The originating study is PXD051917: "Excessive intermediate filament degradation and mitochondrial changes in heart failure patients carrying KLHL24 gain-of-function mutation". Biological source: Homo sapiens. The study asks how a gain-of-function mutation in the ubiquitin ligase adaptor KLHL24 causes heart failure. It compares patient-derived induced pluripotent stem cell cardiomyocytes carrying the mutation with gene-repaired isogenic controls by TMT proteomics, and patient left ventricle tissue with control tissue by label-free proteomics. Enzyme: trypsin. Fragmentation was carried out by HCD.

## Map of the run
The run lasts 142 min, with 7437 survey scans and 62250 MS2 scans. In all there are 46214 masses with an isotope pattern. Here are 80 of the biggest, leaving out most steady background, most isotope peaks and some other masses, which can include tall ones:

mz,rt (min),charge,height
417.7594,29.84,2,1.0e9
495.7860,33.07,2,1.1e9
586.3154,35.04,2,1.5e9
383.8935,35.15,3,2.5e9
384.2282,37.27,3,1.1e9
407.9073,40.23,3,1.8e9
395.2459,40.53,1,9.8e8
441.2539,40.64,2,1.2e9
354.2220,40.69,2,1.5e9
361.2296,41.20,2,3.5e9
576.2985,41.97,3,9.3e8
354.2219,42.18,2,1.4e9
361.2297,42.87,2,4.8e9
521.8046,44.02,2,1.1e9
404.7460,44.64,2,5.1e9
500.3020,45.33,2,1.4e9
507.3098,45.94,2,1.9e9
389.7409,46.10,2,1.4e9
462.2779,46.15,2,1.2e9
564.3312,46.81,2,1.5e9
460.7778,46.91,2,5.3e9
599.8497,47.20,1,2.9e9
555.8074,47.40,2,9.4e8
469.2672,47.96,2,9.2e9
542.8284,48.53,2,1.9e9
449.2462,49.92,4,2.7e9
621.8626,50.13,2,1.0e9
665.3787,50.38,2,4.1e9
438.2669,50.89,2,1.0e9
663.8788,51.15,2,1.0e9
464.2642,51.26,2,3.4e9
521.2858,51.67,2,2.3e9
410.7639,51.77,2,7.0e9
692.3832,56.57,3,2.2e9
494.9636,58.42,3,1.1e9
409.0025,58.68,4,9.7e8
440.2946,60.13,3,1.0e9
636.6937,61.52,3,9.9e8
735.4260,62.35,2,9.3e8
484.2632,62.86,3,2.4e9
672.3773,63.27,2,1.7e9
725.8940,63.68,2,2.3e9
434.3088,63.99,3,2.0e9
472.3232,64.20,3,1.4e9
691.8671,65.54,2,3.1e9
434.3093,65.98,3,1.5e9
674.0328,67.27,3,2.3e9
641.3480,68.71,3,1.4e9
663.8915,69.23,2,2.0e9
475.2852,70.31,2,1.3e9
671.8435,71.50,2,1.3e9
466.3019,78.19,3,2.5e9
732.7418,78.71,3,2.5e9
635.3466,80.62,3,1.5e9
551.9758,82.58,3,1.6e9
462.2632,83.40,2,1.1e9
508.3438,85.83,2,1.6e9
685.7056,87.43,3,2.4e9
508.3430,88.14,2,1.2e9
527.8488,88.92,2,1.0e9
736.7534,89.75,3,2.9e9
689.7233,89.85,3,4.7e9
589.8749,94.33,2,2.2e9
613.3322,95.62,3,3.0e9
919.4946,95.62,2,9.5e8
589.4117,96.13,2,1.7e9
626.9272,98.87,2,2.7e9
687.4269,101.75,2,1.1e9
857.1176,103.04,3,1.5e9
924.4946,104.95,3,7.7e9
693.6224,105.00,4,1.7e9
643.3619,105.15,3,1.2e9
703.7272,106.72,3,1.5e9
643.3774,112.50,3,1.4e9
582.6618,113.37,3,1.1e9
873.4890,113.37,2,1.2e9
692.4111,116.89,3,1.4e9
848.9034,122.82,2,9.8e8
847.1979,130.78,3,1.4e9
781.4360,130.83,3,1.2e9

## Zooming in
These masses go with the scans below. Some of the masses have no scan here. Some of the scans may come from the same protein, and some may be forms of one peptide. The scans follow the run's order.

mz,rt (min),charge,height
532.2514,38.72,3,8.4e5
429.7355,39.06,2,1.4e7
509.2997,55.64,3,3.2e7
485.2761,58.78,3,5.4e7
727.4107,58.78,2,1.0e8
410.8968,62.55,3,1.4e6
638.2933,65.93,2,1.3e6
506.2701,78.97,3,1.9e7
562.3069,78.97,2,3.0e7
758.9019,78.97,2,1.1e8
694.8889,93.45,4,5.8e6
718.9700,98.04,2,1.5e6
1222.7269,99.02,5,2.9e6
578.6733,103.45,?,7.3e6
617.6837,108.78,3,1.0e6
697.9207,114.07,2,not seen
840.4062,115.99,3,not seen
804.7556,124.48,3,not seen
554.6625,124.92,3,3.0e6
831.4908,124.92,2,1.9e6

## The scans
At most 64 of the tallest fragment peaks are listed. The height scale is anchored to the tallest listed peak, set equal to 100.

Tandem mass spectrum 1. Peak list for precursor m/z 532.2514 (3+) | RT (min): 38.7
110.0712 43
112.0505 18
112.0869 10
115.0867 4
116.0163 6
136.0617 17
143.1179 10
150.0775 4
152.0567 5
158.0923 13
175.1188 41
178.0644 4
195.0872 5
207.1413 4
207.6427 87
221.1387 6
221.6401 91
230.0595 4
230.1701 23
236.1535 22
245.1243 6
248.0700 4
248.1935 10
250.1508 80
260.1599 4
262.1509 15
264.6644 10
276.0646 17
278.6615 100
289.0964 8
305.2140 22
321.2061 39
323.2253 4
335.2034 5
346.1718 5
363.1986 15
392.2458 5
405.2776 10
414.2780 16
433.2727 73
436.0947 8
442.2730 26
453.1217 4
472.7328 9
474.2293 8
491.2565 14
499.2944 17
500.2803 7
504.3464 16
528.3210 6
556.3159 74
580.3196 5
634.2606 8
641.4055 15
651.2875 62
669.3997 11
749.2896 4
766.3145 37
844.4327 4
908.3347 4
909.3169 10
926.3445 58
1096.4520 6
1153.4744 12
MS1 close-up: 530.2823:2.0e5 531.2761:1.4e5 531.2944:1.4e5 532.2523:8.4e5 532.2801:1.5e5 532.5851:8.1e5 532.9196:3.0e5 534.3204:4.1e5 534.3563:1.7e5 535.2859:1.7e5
Peptide: (tmtpro)-HGGIC(cam)DC(cam)QTSR (near certain)
Protein: Mitochondrial-processing peptidase subunit alpha (PMPCA, Q10713)
What each peak is:
y1	175.1188
y2	262.1509
y3	363.1986
y4	491.2565
y5	651.2875
y6	766.3145
y7	926.3445
y9	1096.4520
y10	1153.4744
b1	442.2730
b1++	221.6401
b2	499.2944
b2++	250.1508
b3	556.3159
b3++	278.6615
b4	669.3997
b4++	335.2034
b6++	472.7328
y1-NH3	158.0923
y2-NH3	245.1243
y3-NH3	346.1718
y4-NH3	474.2293
y5-NH3	634.2606
y6-NH3	749.2896
y7-H2O	908.3347
y7-NH3	909.3169
a1	414.2780
a3	528.3210
a4	641.4055
int(C(cam)D-CO)	248.0700
int(C(cam)D)	276.0646
int(C(cam)Q)	289.0964
int(C(cam)DC(cam))	436.0947
H immonium	110.0712
R-NH3 immonium	112.0869
intact tag	305.2140

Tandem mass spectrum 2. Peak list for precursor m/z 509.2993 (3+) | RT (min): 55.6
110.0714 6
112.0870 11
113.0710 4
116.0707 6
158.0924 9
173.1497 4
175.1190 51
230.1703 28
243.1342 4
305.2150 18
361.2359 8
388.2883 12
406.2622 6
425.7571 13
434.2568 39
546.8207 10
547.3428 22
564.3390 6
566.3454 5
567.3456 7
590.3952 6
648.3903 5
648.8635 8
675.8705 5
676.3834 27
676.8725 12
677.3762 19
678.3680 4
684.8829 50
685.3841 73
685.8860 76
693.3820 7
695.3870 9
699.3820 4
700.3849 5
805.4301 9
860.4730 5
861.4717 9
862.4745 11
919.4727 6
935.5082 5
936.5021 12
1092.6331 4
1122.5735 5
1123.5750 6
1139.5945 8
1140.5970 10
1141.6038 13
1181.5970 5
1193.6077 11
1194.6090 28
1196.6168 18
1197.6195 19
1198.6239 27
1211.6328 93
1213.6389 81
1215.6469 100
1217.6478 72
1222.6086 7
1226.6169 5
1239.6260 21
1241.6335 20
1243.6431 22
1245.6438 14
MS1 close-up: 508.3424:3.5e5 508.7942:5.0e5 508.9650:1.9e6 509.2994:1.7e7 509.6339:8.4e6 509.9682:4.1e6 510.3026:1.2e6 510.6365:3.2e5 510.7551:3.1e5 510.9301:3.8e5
Peptide: (tmtpro)-ELEEK(tmtpro)NR (toss-up) / (tmtpro)-ELEENK(tmtpro)R (long shot)
What each peak is under the best match:
y1	175.1190
y3++	361.2359
y4++	425.7571
y6	1092.6331
y6++	546.8207
b1	434.2568
b2	547.3428
b3	676.3834
b4	805.4301
y1-NH3	158.0924
a1	406.2622
a3	648.3903
R-NH3 immonium	112.0870
intact tag	305.2150

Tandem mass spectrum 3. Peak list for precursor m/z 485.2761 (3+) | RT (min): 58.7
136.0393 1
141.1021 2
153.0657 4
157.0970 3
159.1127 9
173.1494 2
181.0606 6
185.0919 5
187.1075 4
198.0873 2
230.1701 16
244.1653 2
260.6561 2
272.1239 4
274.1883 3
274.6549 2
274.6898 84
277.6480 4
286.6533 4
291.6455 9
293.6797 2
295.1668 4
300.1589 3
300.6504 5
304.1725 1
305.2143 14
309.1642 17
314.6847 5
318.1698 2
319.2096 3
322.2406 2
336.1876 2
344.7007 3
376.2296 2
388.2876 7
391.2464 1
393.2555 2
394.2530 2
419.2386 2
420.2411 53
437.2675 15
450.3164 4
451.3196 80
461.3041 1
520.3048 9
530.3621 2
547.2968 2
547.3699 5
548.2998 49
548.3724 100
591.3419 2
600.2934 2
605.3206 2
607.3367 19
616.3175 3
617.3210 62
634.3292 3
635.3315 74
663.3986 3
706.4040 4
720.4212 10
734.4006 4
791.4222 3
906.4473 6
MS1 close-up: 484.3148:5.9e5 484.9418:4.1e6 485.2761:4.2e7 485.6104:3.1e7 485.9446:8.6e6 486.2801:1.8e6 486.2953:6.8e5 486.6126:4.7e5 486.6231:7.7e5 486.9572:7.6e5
Peptide: (tmtpro)-DQSVGDPK(tmtpro) (near certain)
Protein: Lysosome membrane protein 2 (SCARB2, Q14108)
What each peak is:
y1	451.3196
y2	548.3724
y2++	274.6898
y3	663.3986
y4	720.4212
b1	420.2411
b2	548.2998
b3	635.3315
b4	734.4006
b5	791.4222
b6	906.4473
y2-H2O	530.3621
b3-H2O	617.3210
a2	520.3048
a3	607.3367
a4	706.4040
int(VG)	157.0970
int(SV-CO)	159.1127
int(SV)	187.1075
int(VGD)	272.1239
intact tag	305.2143

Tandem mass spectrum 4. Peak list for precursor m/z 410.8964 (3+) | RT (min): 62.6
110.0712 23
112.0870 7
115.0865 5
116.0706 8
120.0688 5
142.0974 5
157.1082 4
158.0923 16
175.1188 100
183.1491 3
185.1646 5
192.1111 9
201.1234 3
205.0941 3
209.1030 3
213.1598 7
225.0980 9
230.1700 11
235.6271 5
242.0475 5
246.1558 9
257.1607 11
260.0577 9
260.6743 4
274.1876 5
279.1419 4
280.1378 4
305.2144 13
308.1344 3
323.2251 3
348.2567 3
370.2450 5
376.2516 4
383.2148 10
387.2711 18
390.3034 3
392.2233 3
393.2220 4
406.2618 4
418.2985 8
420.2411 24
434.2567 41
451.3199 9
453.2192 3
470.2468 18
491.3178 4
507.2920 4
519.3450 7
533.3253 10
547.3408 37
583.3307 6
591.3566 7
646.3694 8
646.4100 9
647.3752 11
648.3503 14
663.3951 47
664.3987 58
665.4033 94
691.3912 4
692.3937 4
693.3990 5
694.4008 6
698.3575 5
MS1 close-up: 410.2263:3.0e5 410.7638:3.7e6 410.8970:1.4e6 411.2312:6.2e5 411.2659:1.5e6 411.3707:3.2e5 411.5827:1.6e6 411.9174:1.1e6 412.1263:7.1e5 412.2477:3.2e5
Peptide: (tmtpro)-DLDLSHAR (near certain)
Protein: Reelin (RELN, P78509)
What each peak is:
y1	175.1188
y2	246.1558
y3	383.2148
y3++	192.1111
y4	470.2468
y4++	235.6271
y5	583.3307
y6	698.3575
b1	420.2411
b2	533.3253
b3	648.3503
y1-H2O	157.1082
y1-NH3	158.0923
y4-NH3	453.2192
H immonium	110.0712
R-NH3 immonium	112.0870
intact tag	305.2144

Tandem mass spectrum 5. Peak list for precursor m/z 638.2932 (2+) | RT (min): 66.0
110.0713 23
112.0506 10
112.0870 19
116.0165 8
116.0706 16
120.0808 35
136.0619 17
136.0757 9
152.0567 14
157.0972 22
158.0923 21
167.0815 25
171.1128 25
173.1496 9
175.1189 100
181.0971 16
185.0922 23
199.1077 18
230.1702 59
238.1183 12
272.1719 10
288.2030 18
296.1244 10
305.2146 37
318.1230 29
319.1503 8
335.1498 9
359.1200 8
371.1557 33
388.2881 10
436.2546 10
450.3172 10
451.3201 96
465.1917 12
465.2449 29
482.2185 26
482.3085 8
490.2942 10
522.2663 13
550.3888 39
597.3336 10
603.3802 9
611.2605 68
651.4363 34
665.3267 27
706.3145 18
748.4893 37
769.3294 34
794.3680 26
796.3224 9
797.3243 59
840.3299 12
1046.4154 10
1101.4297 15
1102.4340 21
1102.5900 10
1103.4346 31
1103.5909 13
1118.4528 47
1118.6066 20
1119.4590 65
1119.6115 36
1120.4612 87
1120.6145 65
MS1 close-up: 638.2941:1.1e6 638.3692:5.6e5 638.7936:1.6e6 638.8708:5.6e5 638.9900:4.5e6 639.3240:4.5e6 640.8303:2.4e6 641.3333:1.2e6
Peptide: (tmtpro)-MGGDEFC(cam)R (near certain)
Protein: Atlastin-2 (ATL2, Q8NHH9)
What each peak is:
y1	175.1189
y2	335.1498
y3	482.2185
y4	611.2605
y7	840.3299
b1	436.2546
b4	665.3267
b5	794.3680
y1-NH3	158.0923
y2-NH3	318.1230
y3-NH3	465.1917
int(GGDE)	359.1200
R-NH3 immonium	112.0870
F immonium	120.0808
intact tag	305.2146

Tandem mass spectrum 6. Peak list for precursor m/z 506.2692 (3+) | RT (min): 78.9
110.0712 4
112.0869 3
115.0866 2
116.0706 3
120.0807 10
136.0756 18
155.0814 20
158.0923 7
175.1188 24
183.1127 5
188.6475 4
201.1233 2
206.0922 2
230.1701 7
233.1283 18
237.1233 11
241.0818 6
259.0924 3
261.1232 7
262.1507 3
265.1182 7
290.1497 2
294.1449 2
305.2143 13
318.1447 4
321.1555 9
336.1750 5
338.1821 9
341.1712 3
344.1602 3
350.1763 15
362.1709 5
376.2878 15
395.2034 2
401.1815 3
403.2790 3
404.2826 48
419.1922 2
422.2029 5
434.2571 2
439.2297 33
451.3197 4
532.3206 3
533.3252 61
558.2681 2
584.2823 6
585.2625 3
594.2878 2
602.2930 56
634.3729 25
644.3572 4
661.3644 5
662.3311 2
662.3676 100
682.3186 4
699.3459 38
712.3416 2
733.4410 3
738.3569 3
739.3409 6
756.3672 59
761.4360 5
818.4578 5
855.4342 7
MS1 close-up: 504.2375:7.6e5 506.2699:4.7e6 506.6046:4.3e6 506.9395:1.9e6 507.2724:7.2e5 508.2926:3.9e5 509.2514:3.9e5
Peptide: (tmtpro)-VEEVGPYTYR (near certain)
Protein: Lysosome membrane protein 2 (SCARB2, Q14108)
What each peak is:
y1	175.1188
y2	338.1821
y3	439.2297
y4	602.2930
y5	699.3459
y5++	350.1763
y6	756.3672
y7	855.4342
b1	404.2826
b2	533.3252
b3	662.3676
b4	761.4360
b5	818.4578
y1-NH3	158.0923
y2-NH3	321.1555
y3-NH3	422.2029
y4-H2O	584.2823
y4-NH3	585.2625
y5-NH3	682.3186
y5-H2O++	341.1712
y6-H2O	738.3569
y6-NH3	739.3409
b3-H2O	644.3572
a1	376.2878
a3	634.3729
a4	733.4410
int(GP)	155.0814
int(PY-CO)	233.1283
int(YT-CO)	237.1233
int(EE-H2O)	241.0818
int(EE)	259.0924
int(PY)	261.1232
int(YT)	265.1182
int(GPY)	318.1447
int(PYT-H2O)	344.1602
int(PYT)	362.1709
int(GPYT)	419.1922
R-NH3 immonium	112.0869
Y immonium	136.0756
intact tag	305.2143

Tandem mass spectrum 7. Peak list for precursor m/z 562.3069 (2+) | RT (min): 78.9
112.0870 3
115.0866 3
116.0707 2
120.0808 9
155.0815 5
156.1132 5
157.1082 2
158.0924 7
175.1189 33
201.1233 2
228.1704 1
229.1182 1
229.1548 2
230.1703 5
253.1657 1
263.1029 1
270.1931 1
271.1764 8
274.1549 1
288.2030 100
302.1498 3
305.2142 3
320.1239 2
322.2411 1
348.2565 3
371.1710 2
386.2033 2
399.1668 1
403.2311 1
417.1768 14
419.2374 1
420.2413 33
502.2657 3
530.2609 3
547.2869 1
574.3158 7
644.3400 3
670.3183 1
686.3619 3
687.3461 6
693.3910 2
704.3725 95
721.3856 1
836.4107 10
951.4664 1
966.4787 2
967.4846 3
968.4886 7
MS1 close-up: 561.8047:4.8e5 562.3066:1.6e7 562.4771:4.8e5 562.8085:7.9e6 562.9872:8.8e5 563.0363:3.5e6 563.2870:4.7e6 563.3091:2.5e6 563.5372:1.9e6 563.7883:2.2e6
Peptide: (tmtpro)-DPGFDLR (near certain)
Protein: Ester hydrolase C11orf54 (C11orf54, Q9H0W9)
What each peak is:
y1	175.1189
y2	288.2030
y3	403.2311
y6	704.3725
b1	420.2413
b3	574.3158
b4	721.3856
b5	836.4107
y1-H2O	157.1082
y1-NH3	158.0924
y2-H2O	270.1931
y2-NH3	271.1764
y3-NH3	386.2033
y6-H2O	686.3619
y6-NH3	687.3461
a4	693.3910
int(PG)	155.0815
int(DL-CO)	201.1233
int(DL)	229.1182
int(FD)	263.1029
int(PGF)	302.1498
int(GFD)	320.1239
int(PGFD)	417.1768
int(PGFDL)	530.2609
R-NH3 immonium	112.0870
F immonium	120.0808
intact tag	305.2142

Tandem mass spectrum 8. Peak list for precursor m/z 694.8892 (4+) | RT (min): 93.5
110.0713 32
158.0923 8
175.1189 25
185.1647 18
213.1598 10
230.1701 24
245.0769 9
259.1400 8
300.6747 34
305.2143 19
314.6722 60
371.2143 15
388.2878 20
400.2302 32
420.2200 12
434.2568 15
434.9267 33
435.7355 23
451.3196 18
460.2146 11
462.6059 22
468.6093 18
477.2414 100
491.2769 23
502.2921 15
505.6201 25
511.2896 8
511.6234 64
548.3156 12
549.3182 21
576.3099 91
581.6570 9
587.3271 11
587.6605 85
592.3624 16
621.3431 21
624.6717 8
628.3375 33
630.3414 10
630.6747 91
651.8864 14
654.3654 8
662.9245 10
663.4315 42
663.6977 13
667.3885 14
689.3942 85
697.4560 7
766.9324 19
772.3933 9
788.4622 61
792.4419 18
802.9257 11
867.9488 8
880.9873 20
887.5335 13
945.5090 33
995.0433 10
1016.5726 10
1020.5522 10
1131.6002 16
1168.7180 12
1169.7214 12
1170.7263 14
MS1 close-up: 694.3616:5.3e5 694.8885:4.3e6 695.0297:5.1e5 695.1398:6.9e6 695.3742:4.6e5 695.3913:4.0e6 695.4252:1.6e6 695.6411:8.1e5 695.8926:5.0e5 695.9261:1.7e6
Peptide: (tmtpro)-EGHLEK(tmtpro)TEIDEVVLVGGSTR (near certain)
Protein: Heat shock 70 kDa protein 13 (HSPA13, P48723)
What each peak is:
y1	175.1189
y4	420.2200
y5	477.2414
y6	576.3099
y7	689.3942
y8	788.4622
y9	887.5335
y10	1016.5726
y11	1131.6002
b1	434.2568
b2	491.2769
b3	628.3375
b3++	314.6722
b4++	371.2143
b5++	435.7355
b6++	651.8864
b6+++	434.9267
b7+++	468.6093
b8++	766.9324
b8+++	511.6234
b9+++	549.3182
b10++	880.9873
b10+++	587.6605
b11++	945.5090
b11+++	630.6747
b12++	995.0433
b12+++	663.6977
y1-NH3	158.0923
y2-NH3	259.1400
y5-NH3	460.2146
int(VL-CO)	185.1647
int(VL)	213.1598
int(DE)	245.0769
int(EK(tmtpro)TE)	792.4419
H immonium	110.0713
intact tag	305.2143

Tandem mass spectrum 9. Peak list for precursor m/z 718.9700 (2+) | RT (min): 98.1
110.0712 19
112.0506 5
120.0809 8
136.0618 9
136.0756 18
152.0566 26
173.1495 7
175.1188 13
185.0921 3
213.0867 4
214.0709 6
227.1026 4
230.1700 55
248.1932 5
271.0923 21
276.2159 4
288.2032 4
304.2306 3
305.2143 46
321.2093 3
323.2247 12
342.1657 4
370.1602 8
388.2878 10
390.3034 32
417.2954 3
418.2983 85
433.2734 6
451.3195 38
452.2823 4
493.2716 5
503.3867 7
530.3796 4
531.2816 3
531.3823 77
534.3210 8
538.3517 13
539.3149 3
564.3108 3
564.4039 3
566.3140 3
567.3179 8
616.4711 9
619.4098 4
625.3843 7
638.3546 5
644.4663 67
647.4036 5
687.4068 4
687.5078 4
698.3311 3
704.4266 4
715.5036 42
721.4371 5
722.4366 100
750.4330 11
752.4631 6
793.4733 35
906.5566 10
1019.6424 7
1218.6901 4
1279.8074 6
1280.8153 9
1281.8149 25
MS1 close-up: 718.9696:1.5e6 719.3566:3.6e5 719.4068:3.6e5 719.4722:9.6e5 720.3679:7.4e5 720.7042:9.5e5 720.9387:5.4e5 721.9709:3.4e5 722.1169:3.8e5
Peptide: (tmtpro)-LLLAPSSK(tmtpro) (near certain)
Protein: Helicase MOV-10 (MOV10, Q9HCE1)
What each peak is:
y1	451.3195
y2	538.3517
y3	625.3843
y4	722.4366
y5	793.4733
y6	906.5566
y7	1019.6424
b1	418.2983
b2	531.3823
b3	644.4663
b4	715.5036
y4-H2O	704.4266
a1	390.3034
a2	503.3867
a3	616.4711
a4	687.5078
int(PS)	185.0921
intact tag	305.2143

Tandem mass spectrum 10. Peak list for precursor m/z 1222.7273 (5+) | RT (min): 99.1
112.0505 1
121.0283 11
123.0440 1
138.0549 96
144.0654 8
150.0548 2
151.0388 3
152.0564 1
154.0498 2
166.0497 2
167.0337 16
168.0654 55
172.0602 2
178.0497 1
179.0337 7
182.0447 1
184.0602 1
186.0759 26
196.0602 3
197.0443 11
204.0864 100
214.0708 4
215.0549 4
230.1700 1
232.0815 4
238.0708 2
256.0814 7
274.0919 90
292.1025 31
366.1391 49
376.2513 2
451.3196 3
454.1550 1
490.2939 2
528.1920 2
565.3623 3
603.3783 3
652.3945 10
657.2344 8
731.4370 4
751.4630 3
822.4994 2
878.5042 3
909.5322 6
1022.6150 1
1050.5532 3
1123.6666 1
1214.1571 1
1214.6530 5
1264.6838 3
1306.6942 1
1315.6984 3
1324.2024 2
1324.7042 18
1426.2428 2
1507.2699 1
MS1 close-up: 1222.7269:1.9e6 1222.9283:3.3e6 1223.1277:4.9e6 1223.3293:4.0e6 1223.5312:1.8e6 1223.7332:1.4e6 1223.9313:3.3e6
Peptide: (tmtpro)-ANIQFGDNGTTISAVSNK(tmtpro) carrying about 3664 Da of N-glycan of unsettled composition (very likely)
Protein: Lysosome membrane protein 2 (SCARB2, Q14108)
What each peak is:
y1	451.3196
y2	565.3623
y3	652.3945
y4	751.4630
y5	822.4994
y6	909.5322
y7	1022.6150
y8	1123.6666
b1	376.2513
b2	490.2939
b3	603.3783
b4	731.4370
b5	878.5042
b7	1050.5532
HexNAc fragment	138.0549
HexNAc fragment	144.0654
HexNAc-2H2O	168.0654
HexNAc-H2O	186.0759
HexNAc	204.0864
NeuAc-H2O	274.0919
NeuAc	292.1025
HexHexNAc	366.1391
Hex2HexNAc	528.1920
HexHexNAcNeuAc	657.2344
Y1++	1324.7042
Y2++	1426.2428
Y3++	1507.2699

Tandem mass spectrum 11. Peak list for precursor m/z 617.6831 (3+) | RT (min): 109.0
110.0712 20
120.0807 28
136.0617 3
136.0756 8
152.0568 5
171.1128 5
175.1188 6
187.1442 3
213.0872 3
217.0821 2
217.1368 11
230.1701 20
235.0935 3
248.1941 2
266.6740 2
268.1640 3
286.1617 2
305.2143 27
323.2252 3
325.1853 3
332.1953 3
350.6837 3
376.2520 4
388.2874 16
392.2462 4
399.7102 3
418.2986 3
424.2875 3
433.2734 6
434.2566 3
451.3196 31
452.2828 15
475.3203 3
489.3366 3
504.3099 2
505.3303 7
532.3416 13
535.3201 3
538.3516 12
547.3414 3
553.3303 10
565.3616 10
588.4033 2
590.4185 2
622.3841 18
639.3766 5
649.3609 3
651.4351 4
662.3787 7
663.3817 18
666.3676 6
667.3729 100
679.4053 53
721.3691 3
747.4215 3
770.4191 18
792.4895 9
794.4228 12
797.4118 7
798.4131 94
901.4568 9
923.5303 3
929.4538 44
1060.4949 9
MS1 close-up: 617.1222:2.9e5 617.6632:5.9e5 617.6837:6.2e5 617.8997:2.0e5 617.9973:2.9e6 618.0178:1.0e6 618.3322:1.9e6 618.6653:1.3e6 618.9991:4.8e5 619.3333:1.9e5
Peptide: (tmtpro)-QVMMFSATLSK(tmtpro) (near certain)
Protein: Spliceosome RNA helicase DDX39B (DDX39B, Q13838)
What each peak is:
y1	451.3196
y2	538.3516
y3	651.4351
b1	433.2734
b2	532.3416
b3	663.3817
b4	794.4228
F immonium	120.0807
intact tag	305.2143
Likely also present: (tmtpro)-FTNMMMIGGNK(tmtpro) (3+), giving b2 553.3303, y2 565.3616, y3 622.3841, b3 667.3729, y4 679.4053, y5 792.4895, b4 798.4131, y6 923.5303, b5 929.4538, b6 1060.4949

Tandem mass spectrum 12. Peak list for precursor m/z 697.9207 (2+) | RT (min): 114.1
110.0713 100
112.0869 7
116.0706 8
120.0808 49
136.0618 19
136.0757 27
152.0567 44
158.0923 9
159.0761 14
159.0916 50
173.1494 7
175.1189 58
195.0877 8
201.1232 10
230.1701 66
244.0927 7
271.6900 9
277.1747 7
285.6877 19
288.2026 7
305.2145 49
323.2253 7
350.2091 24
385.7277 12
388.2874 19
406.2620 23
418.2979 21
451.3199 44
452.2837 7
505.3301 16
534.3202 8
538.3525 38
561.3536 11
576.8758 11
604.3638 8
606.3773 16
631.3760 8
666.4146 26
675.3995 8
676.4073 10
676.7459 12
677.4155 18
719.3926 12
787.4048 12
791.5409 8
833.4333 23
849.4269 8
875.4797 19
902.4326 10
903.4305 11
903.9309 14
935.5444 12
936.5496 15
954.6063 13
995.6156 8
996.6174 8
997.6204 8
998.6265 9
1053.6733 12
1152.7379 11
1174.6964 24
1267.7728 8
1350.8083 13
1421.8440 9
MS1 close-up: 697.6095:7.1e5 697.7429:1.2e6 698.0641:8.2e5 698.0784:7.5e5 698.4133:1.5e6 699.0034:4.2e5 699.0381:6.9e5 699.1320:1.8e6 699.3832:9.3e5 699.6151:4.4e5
Peptide: not identified
Some peaks fit a peptide that may have been co-isolated: (tmtpro)-TVTAM(ox)DVVYALK(tmtpro)R (3+), giving y1 175.1189, b2 505.3301, b3 606.3773, b4 677.4155, y4 791.5409, y5 954.6063, y6 1053.6733, y7 1152.7379, y8 1267.7728

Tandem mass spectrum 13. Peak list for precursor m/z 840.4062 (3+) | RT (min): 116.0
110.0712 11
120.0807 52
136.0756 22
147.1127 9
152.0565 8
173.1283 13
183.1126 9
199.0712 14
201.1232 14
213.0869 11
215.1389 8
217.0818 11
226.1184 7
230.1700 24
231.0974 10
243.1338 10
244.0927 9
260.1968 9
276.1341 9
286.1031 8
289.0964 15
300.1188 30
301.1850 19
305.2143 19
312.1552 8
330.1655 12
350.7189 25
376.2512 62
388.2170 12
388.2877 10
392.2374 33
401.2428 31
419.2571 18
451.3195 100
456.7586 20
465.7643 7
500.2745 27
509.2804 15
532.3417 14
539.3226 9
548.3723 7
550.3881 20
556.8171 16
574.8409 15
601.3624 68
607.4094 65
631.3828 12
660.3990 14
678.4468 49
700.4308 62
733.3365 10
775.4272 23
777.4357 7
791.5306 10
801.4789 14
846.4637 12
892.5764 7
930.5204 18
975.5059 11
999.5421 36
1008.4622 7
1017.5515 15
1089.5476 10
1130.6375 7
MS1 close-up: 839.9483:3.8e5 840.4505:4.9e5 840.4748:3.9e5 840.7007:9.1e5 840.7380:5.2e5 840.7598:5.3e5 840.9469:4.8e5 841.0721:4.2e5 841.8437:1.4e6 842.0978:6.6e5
Peptide: unidentified
Some peaks fit a peptide that may have been co-isolated: (tmtpro)-APQVTESIESSELVTTC(cam)QAETLAGVK(tmtpro) (4+), giving y1 451.3195, y2 550.3881, b3 601.3624, y3 607.4094, y4 678.4468, b4 700.4308, y5 791.5306, b5 801.4789, y6 892.5764, b6 930.5204, b7 1017.5515, b8 1130.6375

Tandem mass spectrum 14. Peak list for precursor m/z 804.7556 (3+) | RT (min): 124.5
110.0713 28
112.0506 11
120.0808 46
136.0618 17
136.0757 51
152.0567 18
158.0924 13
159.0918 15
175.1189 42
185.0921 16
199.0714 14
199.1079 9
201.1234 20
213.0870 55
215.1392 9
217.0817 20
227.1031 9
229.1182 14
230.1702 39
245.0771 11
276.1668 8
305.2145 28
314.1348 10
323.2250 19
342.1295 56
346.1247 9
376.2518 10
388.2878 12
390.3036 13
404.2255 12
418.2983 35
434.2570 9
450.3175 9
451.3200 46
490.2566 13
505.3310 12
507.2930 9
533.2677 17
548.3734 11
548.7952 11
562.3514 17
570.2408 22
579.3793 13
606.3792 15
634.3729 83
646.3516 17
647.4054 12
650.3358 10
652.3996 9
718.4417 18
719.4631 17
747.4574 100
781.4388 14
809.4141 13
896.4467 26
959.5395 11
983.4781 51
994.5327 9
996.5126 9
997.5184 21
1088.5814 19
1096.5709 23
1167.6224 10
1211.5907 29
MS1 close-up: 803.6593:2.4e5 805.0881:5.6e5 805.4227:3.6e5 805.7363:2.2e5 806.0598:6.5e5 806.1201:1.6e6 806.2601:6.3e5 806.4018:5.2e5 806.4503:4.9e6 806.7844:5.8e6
Peptide: (tmtpro)-ISELPDEIDISSYIEQTR (near certain)
Protein: Spliceosome RNA helicase DDX39B (DDX39B, Q13838)
What each peak is:
y1	175.1189
y2	276.1668
y3	404.2255
y4	533.2677
y5	646.3516
y6	809.4141
y7	896.4467
y8	983.4781
y9	1096.5709
y10	1211.5907
b1	418.2983
b2	505.3310
b3	634.3729
b4	747.4574
b6	959.5395
b7	1088.5814
y1-NH3	158.0924
a1	390.3036
a3	606.3792
a4	719.4631
int(PD-CO)	185.0921
int(SE-H2O)	199.0714
int(IS)	201.1234
int(PD)	213.0870
int(SE)	217.0817
int(ID)	229.1182
int(DE)	245.0771
int(PDE)	342.1295
int(PDEID)	570.2408
Y immonium	136.0757
intact tag	305.2145

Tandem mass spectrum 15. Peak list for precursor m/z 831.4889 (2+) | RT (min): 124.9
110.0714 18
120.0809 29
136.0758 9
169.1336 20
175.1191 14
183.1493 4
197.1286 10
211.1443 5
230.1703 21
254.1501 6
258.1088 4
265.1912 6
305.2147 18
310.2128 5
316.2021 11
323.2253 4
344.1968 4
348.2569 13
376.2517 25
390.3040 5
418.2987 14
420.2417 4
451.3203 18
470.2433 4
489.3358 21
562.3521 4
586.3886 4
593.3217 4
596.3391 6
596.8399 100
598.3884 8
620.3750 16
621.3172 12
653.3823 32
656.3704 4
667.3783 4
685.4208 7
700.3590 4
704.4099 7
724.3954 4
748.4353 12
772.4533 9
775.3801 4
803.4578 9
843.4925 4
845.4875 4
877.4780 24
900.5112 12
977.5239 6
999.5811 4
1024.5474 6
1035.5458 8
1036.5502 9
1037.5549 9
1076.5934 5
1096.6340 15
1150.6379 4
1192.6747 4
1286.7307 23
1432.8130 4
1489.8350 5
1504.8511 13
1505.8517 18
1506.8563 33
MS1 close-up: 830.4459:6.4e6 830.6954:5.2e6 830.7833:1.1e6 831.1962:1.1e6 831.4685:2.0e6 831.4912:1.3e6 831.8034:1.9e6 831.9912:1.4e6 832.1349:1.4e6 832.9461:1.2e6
Peptide: (tmtpro)-APLVC(cam)LPVFVSR (near certain)
Protein: Ester hydrolase C11orf54 (C11orf54, Q9H0W9)
What each peak is:
y1	175.1191
y6	704.4099
y8	977.5239
y9	1076.5934
y11	1286.7307
b1	376.2517
b3	586.3886
b5	845.4875
y3-NH3	344.1968
a1	348.2569
F immonium	120.0809
intact tag	305.2147

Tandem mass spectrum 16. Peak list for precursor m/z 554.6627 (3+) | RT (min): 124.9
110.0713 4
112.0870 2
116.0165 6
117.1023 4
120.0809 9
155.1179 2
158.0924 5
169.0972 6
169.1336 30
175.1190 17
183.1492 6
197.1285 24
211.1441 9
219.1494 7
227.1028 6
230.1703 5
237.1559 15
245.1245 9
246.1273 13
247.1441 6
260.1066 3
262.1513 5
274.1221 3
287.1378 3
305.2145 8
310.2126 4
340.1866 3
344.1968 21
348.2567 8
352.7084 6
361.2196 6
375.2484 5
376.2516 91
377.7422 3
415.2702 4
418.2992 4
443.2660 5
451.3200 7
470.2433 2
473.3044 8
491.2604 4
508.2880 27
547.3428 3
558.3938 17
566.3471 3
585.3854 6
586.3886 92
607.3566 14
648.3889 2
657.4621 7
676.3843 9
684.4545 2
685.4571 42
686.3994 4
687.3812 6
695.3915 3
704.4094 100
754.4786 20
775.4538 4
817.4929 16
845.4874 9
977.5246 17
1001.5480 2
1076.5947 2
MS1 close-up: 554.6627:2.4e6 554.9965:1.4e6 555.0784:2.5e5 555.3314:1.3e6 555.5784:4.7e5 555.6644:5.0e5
The same neutral mass as scan 15, at another charge and at about the same time. The peaks in common include scan 15's b1, b3, b5, y1, y6, y8 and y9.
Peptide: (tmtpro)-APLVC(cam)LPVFVSR (near certain)
Protein: Ester hydrolase C11orf54 (C11orf54, Q9H0W9)
What each peak is:
y1	175.1190
y2	262.1513
y3	361.2196
y4	508.2880
y5	607.3566
y6	704.4094
y6++	352.7084
y7	817.4929
y8	977.5246
y9	1076.5947
b1	376.2516
b2	473.3044
b3	586.3886
b4	685.4571
b5	845.4874
y1-NH3	158.0924
y2-NH3	245.1245
y3-NH3	344.1968
y4-NH3	491.2604
y6-H2O	686.3994
y6-NH3	687.3812
a1	348.2567
a3	558.3938
a4	657.4621
int(PV-CO)	169.1336
int(PL-CO)	183.1492
int(PV)	197.1285
int(PL)	211.1441
int(VF-CO)	219.1494
int(C(cam)L-CO)	246.1273
int(VF)	247.1441
int(VC(cam))	260.1066
int(C(cam)L)	274.1221
int(PLV)	310.2126
int(PVFV)	443.2660
int(PLVC(cam))	470.2433
R-NH3 immonium	112.0870
F immonium	120.0809
intact tag	305.2145
Likely also present: (tmtpro)-IEEVPELPLVVEDK(tmtpro) (4+), giving y1 451.3200, b2 547.3428, y2 566.3471, b3 676.3843, y3 695.3915, b4 775.4538, b6 1001.5480

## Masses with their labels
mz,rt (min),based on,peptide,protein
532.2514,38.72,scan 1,(tmtpro)-HGGIC(cam)DC(cam)QTSR,PMPCA
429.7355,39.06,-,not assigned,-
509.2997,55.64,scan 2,(tmtpro)-ELEEK(tmtpro)NR (only a guess),-
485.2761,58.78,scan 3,(tmtpro)-DQSVGDPK(tmtpro),SCARB2
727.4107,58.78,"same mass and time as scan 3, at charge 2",(tmtpro)-DQSVGDPK(tmtpro),SCARB2
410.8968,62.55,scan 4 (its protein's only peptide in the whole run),(tmtpro)-DLDLSHAR,RELN (rests on one peptide)
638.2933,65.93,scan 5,(tmtpro)-MGGDEFC(cam)R,ATL2
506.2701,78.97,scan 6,(tmtpro)-VEEVGPYTYR,SCARB2
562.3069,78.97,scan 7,(tmtpro)-DPGFDLR,C11orf54
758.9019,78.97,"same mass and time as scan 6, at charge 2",(tmtpro)-VEEVGPYTYR,SCARB2
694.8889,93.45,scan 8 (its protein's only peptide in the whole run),(tmtpro)-EGHLEK(tmtpro)TEIDEVVLVGGSTR,HSPA13 (rests on one peptide)
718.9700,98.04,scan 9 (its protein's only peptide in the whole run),(tmtpro)-LLLAPSSK(tmtpro),MOV10 (rests on one peptide)
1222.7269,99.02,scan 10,"(tmtpro)-ANIQFGDNGTTISAVSNK(tmtpro), glycosylated (about 3664 Da of glycan, composition uncertain)",SCARB2
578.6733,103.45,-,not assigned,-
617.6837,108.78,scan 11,(tmtpro)-QVMMFSATLSK(tmtpro),DDX39B
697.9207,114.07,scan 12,not assigned,-
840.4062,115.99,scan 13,not assigned,-
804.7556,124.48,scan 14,(tmtpro)-ISELPDEIDISSYIEQTR,DDX39B
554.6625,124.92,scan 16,(tmtpro)-APLVC(cam)LPVFVSR,C11orf54
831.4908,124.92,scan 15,(tmtpro)-APLVC(cam)LPVFVSR,C11orf54

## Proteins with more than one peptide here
- Scans 3, 6 and 10: 3 peptides of Lysosome membrane protein 2 (SCARB2, Q14108). These scans cover residues 83-92, 98-115 and 122-129 of its 478 residues.
- Scans 7, 15 and 16: 2 peptides of Ester hydrolase C11orf54 (C11orf54, Q9H0W9). These scans cover residues 245-263 of its 315 residues.
- Scans 11 and 14: 2 peptides of Spliceosome RNA helicase DDX39B (DDX39B, Q13838). These scans cover residues 223-233 and 411-428 of its 428 residues.